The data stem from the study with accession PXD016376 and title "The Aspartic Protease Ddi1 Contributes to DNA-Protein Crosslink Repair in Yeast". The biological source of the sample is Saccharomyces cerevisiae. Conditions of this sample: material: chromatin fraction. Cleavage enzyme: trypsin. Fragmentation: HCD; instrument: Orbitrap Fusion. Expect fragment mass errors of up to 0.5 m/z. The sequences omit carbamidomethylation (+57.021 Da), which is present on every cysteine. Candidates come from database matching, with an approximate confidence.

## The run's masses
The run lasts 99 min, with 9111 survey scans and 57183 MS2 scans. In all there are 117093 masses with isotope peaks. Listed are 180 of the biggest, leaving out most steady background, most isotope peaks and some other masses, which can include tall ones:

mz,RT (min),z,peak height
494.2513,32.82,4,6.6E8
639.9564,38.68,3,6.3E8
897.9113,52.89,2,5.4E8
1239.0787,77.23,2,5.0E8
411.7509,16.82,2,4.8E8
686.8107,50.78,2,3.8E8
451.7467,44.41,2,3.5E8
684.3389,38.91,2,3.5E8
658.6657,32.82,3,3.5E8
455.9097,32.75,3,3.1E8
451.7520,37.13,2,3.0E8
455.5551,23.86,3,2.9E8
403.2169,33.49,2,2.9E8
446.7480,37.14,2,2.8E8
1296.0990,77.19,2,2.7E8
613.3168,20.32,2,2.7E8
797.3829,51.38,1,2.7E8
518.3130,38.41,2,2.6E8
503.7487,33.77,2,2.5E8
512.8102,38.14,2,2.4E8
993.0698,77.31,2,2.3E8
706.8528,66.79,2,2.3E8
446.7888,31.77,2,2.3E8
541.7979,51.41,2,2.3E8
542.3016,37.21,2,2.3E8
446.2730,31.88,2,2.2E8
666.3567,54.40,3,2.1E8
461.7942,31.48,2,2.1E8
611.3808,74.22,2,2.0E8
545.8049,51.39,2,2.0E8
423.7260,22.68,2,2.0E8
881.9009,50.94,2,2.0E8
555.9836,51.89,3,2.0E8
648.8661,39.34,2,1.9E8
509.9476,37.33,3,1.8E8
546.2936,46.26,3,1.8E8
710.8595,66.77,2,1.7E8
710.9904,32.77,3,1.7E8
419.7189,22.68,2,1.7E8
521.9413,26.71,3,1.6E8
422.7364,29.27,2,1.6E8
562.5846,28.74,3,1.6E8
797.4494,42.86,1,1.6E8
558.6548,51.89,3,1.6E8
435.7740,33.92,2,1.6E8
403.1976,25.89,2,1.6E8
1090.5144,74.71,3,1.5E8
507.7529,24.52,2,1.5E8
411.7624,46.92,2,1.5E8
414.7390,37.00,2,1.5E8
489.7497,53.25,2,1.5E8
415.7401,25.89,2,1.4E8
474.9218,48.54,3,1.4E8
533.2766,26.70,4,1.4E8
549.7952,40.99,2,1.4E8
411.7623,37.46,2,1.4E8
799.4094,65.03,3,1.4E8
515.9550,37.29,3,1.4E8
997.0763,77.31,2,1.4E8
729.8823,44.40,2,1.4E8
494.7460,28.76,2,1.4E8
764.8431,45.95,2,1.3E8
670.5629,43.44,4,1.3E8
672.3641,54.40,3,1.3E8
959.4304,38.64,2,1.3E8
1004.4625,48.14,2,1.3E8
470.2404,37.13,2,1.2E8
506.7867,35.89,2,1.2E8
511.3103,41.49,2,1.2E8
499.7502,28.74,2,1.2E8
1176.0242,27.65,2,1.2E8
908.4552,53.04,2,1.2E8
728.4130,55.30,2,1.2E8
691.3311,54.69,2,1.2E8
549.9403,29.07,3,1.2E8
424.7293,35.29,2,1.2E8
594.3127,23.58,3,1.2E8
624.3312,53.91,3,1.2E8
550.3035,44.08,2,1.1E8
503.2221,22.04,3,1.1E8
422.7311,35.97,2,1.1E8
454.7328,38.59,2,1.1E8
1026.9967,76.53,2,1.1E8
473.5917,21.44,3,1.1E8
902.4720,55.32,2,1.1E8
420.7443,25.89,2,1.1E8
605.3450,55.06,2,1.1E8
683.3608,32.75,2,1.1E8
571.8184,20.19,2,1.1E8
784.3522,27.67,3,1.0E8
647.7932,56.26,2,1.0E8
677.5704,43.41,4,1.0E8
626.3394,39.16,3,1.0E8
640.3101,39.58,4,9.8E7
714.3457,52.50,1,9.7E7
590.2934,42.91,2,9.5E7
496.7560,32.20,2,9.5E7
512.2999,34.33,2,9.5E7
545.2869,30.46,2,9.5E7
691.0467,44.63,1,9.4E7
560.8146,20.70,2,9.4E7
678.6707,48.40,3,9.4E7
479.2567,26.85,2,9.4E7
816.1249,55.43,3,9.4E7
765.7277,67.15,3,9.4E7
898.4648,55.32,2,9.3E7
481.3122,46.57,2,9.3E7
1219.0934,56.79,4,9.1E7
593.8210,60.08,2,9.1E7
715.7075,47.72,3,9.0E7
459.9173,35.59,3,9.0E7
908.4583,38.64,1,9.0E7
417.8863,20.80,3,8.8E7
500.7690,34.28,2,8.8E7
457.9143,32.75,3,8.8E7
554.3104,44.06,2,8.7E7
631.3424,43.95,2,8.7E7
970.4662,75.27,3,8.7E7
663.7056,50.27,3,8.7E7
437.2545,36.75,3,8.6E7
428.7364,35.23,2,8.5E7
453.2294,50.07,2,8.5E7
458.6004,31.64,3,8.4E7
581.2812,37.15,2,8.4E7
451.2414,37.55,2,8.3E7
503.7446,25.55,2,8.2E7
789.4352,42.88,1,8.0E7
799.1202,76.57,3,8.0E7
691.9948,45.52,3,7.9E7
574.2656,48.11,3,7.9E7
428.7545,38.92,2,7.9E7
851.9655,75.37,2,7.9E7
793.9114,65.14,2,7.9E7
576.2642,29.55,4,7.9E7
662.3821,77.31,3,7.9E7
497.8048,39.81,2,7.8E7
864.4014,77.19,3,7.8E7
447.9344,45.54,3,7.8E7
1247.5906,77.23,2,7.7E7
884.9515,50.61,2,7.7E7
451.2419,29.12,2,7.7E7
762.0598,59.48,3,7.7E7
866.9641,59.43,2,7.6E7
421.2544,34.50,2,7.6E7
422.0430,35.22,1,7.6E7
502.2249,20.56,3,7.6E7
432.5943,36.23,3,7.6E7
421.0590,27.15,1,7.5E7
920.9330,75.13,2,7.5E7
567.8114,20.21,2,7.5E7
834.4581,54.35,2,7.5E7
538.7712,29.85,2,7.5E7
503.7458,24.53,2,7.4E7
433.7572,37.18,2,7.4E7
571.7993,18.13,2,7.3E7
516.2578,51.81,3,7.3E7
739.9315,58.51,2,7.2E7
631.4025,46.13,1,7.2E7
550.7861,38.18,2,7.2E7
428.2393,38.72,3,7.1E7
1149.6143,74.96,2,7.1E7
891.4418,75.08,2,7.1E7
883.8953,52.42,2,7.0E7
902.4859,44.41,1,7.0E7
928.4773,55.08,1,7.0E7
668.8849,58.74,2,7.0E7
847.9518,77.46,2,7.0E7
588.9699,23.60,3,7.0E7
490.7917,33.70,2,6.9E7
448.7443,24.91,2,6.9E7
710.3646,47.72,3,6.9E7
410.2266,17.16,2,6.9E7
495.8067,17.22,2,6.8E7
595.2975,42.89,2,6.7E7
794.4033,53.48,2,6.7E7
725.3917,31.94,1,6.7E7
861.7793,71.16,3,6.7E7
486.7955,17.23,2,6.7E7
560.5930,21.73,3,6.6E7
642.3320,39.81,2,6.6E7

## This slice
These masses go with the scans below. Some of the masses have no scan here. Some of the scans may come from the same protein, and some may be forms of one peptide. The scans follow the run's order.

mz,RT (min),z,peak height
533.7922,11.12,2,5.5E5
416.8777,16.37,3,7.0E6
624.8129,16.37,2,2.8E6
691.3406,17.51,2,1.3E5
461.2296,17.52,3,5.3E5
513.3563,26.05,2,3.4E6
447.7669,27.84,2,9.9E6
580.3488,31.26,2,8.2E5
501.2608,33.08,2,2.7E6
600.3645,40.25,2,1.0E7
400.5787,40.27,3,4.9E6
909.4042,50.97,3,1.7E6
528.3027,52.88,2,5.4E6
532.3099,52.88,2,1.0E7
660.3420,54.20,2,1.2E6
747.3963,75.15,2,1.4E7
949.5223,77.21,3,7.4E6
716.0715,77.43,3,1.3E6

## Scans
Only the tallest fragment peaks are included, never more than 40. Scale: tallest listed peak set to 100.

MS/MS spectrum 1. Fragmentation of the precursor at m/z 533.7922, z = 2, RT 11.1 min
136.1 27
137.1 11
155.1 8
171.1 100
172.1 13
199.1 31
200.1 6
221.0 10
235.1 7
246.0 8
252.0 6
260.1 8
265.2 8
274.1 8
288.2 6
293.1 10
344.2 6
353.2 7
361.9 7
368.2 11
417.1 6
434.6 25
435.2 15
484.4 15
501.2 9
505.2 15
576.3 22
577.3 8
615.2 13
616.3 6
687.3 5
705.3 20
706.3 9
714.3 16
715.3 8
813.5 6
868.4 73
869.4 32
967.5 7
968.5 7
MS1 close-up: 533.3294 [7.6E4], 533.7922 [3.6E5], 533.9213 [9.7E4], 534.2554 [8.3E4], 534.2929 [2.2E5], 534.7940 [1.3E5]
Peaks accounted for: 171.1 a2, 868.4 y7, 869.4 y7 M+1, 199.1 b2, 136.1 Imm-Y, 434.6 y7++, 576.3 y5, 705.3 y6, 505.2 y4, 484.4 y8++, 368.2 y3, 706.3 y6 M+1, 577.3 y5 M+1, 155.1 y1, 353.2 y6++, 967.5 y8, 344.2 b3-H2O, 813.5 b7, 687.3 y6-H2O
Shortlist:
1. VVYEAHNVK[+8.0142] (0.99)

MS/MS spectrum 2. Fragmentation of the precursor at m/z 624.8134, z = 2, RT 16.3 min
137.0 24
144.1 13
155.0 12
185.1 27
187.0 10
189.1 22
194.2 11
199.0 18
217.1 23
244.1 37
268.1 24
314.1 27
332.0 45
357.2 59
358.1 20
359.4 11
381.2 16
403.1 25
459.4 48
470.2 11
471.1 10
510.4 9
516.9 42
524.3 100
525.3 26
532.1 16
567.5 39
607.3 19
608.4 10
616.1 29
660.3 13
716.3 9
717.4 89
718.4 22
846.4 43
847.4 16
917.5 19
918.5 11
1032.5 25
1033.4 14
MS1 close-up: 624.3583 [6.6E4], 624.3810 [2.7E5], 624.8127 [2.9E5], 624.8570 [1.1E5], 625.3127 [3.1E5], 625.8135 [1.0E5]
Peaks accounted for: 524.3 y4, 717.4 y6, 459.4 y8++, 332.0 b3, 846.4 y7, 516.9 y9++, 567.5 y10++, 314.1 y2 or b3-H2O, 185.1 y1, 525.3 y4 M+1, 1032.5 y9, 403.1 b4, 217.1 b2, 718.4 y6 M+1, 189.1 a2, 917.5 y8, 199.0 b2-H2O, 847.4 y7 M+1, 532.1 b5, 1033.4 y9 M+1, 660.3 y5, 359.4 y6++, 918.5 y8 M+1
Shortlist:
1. DTDAEGK[+8.0142]PLER[+10.0083] (0.99)

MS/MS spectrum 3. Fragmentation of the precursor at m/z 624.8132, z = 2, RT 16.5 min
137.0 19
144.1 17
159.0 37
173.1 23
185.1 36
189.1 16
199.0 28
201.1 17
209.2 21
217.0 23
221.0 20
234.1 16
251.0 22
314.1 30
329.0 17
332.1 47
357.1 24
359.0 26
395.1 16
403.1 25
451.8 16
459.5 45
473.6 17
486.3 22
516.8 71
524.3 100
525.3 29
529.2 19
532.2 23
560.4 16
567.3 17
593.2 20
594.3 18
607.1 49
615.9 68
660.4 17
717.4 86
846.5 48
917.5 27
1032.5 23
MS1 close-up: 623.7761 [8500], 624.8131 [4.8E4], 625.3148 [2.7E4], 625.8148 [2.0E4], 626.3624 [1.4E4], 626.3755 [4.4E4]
The same precursor as scan 2 and at about the same time. Shared peaks include that scan's y5, y6, y7, y8, y8++, y9, y9++ and y10++.
Peaks accounted for: 524.3 y4, 717.4 y6, 516.8 y9++, 615.9 precursor-H2O++, 846.5 y7, 332.1 b3, 459.5 y8++, 185.1 y1, 314.1 b3-H2O or y2, 525.3 y4 M+1, 199.0 b2-H2O, 917.5 y8, 403.1 b4, 1032.5 y9, 217.0 b2, 532.2 b5, 567.3 y10++, 660.4 y5, 189.1 a2
Shortlist:
1. DTDAEGK[+8.0142]PLER[+10.0083] (0.99)

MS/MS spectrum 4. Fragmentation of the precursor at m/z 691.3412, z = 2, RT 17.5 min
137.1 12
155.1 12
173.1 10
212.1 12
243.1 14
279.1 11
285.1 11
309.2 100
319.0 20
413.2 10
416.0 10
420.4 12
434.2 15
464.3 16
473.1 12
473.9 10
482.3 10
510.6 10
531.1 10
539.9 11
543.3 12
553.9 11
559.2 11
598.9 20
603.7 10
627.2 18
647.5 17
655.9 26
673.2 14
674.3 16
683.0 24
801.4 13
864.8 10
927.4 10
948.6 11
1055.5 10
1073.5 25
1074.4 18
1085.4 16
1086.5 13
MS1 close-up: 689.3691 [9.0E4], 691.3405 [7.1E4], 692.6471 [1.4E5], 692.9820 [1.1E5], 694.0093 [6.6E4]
Peaks accounted for: 309.2 y3, 655.9 y11++, 1073.5 b9, 1074.4 b9 M+1, 1085.4 y9, 434.2 b4, 1086.5 y9 M+1, 801.4 y7, 543.3 y9++, 212.1 y2, 137.1 y1-H2O, 155.1 y1, 279.1 b3-H2O, 948.6 y8, 1055.5 b9-H2O, 927.4 b8-H2O
Shortlist:
1. APQHFYNSQPGK[+8.0142] (0.99)

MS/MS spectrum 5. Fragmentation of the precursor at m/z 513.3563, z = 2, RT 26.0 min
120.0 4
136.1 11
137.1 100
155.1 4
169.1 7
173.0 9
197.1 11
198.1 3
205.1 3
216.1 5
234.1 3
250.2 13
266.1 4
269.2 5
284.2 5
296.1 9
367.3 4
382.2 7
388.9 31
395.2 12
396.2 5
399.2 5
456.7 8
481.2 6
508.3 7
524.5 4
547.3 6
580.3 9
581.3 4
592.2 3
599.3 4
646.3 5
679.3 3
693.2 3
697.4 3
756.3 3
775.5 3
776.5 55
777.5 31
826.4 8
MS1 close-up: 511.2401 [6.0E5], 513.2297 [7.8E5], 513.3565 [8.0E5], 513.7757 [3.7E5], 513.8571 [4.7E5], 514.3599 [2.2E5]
Peaks accounted for: 137.1 y1-H2O, 776.5 y7, 777.5 y7 M+1, 388.9 y7++, 250.2 b2, 580.3 y5, 456.7 y8++, 382.2 y3, 481.2 y4, 269.2 y2, 155.1 y1, 581.3 y5 M+1, 679.3 y6
Shortlist:
1. IK[+8.0142]PVVVINK[+8.0142] (0.99)

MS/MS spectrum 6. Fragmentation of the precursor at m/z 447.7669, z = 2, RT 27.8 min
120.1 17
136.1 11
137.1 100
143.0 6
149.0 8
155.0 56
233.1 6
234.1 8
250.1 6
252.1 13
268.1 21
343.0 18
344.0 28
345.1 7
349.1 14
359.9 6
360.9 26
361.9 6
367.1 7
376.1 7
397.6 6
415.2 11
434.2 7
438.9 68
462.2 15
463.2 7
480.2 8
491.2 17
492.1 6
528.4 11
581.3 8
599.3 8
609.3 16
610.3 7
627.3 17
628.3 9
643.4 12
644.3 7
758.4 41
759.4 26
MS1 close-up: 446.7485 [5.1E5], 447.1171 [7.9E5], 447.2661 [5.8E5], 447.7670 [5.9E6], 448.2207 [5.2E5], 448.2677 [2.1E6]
Peaks accounted for: 137.1 y1-H2O, 438.9 precursor-H2O++, 155.0 y1, 758.4 y6, 268.1 y2, 120.1 Imm-F, 627.3 b5, 609.3 b5-H2O, 462.2 b4-H2O, 349.1 b3-H2O, 252.1 b2, 643.4 y5, 528.4 y4, 415.2 y3, 628.3 b5 M+1, 480.2 b4, 234.1 b2-H2O, 599.3 a5, 367.1 b3, 644.3 y5 M+1, 250.1 y2-H2O
Shortlist:
1. K[+8.0142]DDLFIK[+8.0142] (0.99)

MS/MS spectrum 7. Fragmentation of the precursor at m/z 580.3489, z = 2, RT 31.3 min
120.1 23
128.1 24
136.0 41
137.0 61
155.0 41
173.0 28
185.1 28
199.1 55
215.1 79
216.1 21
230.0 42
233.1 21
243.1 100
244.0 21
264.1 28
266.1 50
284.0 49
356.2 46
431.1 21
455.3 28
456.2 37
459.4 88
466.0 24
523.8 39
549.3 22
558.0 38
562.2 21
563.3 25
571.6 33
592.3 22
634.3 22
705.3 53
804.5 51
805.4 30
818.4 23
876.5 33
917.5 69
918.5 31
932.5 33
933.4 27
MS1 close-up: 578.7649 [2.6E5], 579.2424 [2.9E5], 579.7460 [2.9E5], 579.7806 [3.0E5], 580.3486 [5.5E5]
Peaks accounted for: 243.1 b2, 459.4 y8++, 215.1 a2, 917.5 y8, 137.0 y1-H2O, 705.3 y6, 804.5 y7, 284.0 y2, 356.2 b3, 155.0 y1, 523.8 y9++, 456.2 y4, 876.5 b8, 571.6 precursor-H2O++, 918.5 y8 M+1, 805.4 y7 M+1, 455.3 b4, 592.3 y5
Shortlist:
1. LEIVLK[+8.0142]GDEK[+8.0142] (0.99)

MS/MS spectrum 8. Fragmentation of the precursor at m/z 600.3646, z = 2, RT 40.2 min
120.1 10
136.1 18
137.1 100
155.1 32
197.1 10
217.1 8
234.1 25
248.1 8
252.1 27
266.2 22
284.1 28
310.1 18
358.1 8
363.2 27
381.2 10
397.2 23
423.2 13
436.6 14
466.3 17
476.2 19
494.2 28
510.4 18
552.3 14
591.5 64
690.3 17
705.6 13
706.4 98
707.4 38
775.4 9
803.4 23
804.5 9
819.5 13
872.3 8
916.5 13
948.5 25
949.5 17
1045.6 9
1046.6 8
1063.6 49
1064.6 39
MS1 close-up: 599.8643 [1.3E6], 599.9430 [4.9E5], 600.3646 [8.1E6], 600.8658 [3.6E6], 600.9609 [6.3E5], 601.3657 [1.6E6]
Peaks accounted for: 137.1 y1-H2O, 706.4 y6, 591.5 precursor-H2O++, 1063.6 y9, 1064.6 y9 M+1, 707.4 y6 M+1, 155.1 y1, 494.2 b4, 284.1 y2, 252.1 b2, 363.2 b3-H2O, 948.5 y8, 234.1 b2-H2O, 397.2 y3, 803.4 b7, 266.2 y2-H2O, 476.2 b4-H2O, 510.4 y4, 949.5 y8 M+1, 690.3 b6, 466.3 a4, 916.5 b8, 819.5 y7, 381.2 b3, 1045.6 b9, 804.5 b7 M+1
Shortlist:
1. K[+8.0142]DEIPVLLEK[+8.0142] (0.99)

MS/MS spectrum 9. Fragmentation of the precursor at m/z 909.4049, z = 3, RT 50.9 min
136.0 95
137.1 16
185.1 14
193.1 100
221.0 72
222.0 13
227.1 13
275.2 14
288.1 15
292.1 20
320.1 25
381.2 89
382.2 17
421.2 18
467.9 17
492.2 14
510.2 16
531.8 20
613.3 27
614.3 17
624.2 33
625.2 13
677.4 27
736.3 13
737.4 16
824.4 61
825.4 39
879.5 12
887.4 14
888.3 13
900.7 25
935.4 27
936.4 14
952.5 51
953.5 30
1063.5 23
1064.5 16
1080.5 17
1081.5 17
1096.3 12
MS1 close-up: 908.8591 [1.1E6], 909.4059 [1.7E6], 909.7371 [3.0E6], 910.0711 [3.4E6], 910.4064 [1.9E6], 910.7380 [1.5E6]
Peaks accounted for: 193.1 a2, 136.0 Imm-Y, 381.2 y3, 221.0 b2, 824.4 y7, 952.5 y8, 825.4 y7 M+1, 624.2 y5, 953.5 y8 M+1, 935.4 y8-NH3, 320.1 b3, 1063.5 y9-NH3, 292.1 a3, 421.2 b4, 1080.5 y9, 382.2 y3 M+1, 737.4 y6, 510.2 y4, 1064.5 y9-NH3 M+1, 936.4 y8-NH3 M+1, 492.2 y4-H2O, 625.2 y5 M+1, 1096.3 y17++
Shortlist:
1. GYVTDMQHYQEMYQQSINEPEK[+8.0142] (0.99)

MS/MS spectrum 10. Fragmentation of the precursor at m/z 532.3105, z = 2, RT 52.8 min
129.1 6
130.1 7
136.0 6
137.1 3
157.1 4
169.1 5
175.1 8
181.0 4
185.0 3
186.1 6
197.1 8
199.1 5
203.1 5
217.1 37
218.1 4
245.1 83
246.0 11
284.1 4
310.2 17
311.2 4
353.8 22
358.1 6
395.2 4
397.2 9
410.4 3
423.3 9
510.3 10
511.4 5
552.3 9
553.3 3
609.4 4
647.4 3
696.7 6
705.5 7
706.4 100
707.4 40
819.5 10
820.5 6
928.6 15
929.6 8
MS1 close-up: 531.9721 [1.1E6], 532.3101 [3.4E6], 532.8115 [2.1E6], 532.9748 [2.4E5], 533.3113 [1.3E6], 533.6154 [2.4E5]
Against scan 8, this peptide measures about 136.11 Da lighter. The peaks in common include scan 8's y2, y3, y4, y6 and y7. Moved by the same mass: that scan's b3 to 245.1 (b2 here), b4 to 358.1 (b3 here).
Peaks accounted for: 706.4 y6, 245.1 b2, 707.4 y6 M+1, 217.1 a2, 353.8 y6++, 510.3 y4, 819.5 y7, 397.2 y3, 358.1 b3, 820.5 y7 M+1, 284.1 y2, 609.4 y5, 410.4 y7++
Shortlist:
1. DEIPVLLEK[+8.0142] (0.99)

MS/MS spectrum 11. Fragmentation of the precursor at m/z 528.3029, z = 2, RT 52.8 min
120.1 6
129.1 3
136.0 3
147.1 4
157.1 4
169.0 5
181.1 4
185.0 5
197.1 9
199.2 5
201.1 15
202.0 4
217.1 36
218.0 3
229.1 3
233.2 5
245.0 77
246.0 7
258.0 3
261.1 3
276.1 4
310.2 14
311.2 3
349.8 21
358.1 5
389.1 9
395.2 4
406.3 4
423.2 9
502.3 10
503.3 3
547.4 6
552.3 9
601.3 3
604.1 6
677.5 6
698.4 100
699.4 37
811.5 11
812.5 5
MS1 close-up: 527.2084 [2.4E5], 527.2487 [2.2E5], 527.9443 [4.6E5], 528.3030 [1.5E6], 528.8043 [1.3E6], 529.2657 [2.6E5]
Relative to scan 10, the neutral mass is about 8.02 Da lighter. The peaks in common include that scan's b2 and b3. Shifted by that mass: that scan's y2 to 276.1, y3 to 389.1, y4 to 502.3, y5 to 601.3, y6 to 698.4.
Peaks accounted for: 698.4 y6, 245.0 b2, 699.4 y6 M+1, 217.1 a2, 349.8 y6++, 811.5 y7, 502.3 y4, 389.1 y3, 812.5 y7 M+1, 358.1 b3, 147.1 y1, 276.1 y2, 406.3 y7++, 601.3 y5, 503.3 y4 M+1, 129.1 y1-H2O, 258.0 y2-H2O
Shortlist:
1. DEIPVLLEK (0.99)

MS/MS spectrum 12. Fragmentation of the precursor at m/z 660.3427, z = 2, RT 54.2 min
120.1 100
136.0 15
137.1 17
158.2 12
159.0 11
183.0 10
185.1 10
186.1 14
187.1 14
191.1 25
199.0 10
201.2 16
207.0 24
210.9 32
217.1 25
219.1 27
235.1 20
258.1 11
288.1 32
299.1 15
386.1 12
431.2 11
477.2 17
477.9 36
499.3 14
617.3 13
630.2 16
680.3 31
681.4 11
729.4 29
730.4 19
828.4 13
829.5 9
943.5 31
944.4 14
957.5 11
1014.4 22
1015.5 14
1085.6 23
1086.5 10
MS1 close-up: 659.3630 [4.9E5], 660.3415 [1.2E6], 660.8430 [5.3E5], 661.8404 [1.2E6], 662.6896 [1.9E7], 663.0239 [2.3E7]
Peaks accounted for: 288.1 b3-H2O, 943.5 y9, 729.4 y7, 217.1 b2-H2O, 207.0 a2, 1085.6 y11, 1014.4 y10, 235.1 b2, 137.1 y1-H2O, 630.2 y6, 299.1 y3, 944.4 y9 M+1, 1015.5 y10 M+1, 499.3 y5, 828.4 y8, 386.1 y4, 1086.5 y11 M+1
Shortlist:
1. FSAADVVMLSGSK[+8.0142] (0.99)

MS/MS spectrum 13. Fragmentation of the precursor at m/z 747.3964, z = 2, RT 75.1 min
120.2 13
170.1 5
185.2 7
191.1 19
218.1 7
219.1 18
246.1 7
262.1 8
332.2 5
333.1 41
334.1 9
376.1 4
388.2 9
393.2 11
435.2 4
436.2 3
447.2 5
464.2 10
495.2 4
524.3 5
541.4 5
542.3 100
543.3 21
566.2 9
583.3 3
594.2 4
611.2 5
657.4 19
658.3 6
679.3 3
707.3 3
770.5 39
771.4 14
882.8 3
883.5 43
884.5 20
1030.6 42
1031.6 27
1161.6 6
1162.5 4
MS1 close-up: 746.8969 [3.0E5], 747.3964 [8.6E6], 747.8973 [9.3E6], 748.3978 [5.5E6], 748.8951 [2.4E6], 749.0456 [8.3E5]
Peaks accounted for: 542.3 y4, 883.5 y7, 1030.6 y8, 333.1 b3, 770.5 y6, 1031.6 y8 M+1, 543.3 y4 M+1, 884.5 y7 M+1, 191.1 a2, 657.4 y5, 219.1 b2, 771.4 y6 M+1, 120.2 Imm-F, 464.2 b4, 185.2 y1, 1161.6 y9, 658.3 y5 M+1, 611.2 b5, 524.3 y4-H2O, 447.2 b4-NH3, 332.2 y2, 594.2 b5-NH3, 583.3 a5, 707.3 b6-NH3
Shortlist:
1. AFNMFILDPIFR[+10.0083] (0.99)

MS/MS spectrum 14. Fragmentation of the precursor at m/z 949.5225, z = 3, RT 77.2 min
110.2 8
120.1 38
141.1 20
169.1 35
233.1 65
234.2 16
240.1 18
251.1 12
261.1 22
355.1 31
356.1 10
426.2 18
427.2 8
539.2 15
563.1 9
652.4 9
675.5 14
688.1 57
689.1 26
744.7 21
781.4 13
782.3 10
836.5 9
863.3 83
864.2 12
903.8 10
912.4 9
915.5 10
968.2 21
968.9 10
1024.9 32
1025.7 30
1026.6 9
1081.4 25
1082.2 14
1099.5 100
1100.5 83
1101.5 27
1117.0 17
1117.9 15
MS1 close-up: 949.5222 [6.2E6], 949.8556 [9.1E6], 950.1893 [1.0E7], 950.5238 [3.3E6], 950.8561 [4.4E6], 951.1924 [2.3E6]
Peaks accounted for: 1099.5 y10, 1100.5 y10 M+1, 233.1 a2, 120.1 Imm-F, 1024.9 y18++, 1081.4 y19++, 261.1 b2, 968.2 y17++, 1117.0 y20++, 675.5 y12++, 781.4 y14++ or b8-H2O, 915.5 y8, 903.8 y16++, 912.4 b9, 110.2 Imm-H
Shortlist:
1. FLPAADALLEMIVLHLPSPVTAQAYR[+10.0083] (0.90)

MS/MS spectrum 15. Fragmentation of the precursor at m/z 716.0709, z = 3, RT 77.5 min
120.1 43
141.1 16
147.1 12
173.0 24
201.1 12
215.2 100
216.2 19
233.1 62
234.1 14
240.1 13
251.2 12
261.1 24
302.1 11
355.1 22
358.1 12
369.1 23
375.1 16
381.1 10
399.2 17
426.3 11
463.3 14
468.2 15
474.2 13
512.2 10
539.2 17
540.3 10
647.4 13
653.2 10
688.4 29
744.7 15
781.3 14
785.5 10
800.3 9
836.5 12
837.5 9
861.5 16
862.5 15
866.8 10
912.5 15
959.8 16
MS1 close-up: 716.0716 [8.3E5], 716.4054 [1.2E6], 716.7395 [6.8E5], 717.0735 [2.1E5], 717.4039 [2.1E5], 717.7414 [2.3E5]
Against scan 14, this peptide measures about 700.35 Da lighter. Shared peaks include scan 14's b2 and b9. Shifted by that mass: that scan's y8 to 215.2 (y2 here), y10 to 399.2 (y4 here).
Peaks accounted for: 215.2 y2, 233.1 a2, 120.1 Imm-F, 261.1 b2, 399.2 y4, 861.5 y8, 912.5 b9, 781.3 b8-H2O, 358.1 b3, 302.1 y3, 512.2 y5
Shortlist:
1. FLPAADALLEMIVLHLPSPV (0.90)

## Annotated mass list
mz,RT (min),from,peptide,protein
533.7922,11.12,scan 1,VVYEAHNVK[+8.0142],ACS2
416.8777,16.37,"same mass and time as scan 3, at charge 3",DTDAEGK[+8.0142]PLER[+10.0083],EFT1
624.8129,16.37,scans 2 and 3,DTDAEGK[+8.0142]PLER[+10.0083],EFT1
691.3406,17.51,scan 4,APQHFYNSQPGK[+8.0142],ACS2
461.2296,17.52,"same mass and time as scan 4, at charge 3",APQHFYNSQPGK[+8.0142],ACS2
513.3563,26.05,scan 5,IK[+8.0142]PVVVINK[+8.0142],EFT1
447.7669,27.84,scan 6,K[+8.0142]DDLFIK[+8.0142],EFT1
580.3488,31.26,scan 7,LEIVLK[+8.0142]GDEK[+8.0142],EFT1
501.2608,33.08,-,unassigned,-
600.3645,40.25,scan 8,K[+8.0142]DEIPVLLEK[+8.0142],EFT1
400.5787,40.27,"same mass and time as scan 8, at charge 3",K[+8.0142]DEIPVLLEK[+8.0142],EFT1
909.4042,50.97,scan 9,GYVTDMQHYQEMYQQSINEPEK[+8.0142],ACS2
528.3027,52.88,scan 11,DEIPVLLEK,EFT1
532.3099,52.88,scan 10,DEIPVLLEK[+8.0142],EFT1
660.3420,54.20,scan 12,FSAADVVMLSGSK[+8.0142],MCA1
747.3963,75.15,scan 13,AFNMFILDPIFR[+10.0083],EFT1
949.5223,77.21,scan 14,FLPAADALLEMIVLHLPSPVTAQAYR[+10.0083],EFT1
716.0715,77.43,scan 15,FLPAADALLEMIVLHLPSPV,EFT1

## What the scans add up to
- Scans 1, 4 and 9: 3 peptides of Acetyl-coenzyme A synthetase 2 (ACS2, P52910). These scans cover residues 8-16 and 20-53 of its 683 residues.
- Scans 2, 3, 5, 6, 7, 8, 10, 11, 13, 14 and 15: 9 peptides of Elongation factor 2 (EFT1, P32324). These scans cover residues 151-159, 261-283, 293-312, 327-352 and 423-429 of its 842 residues.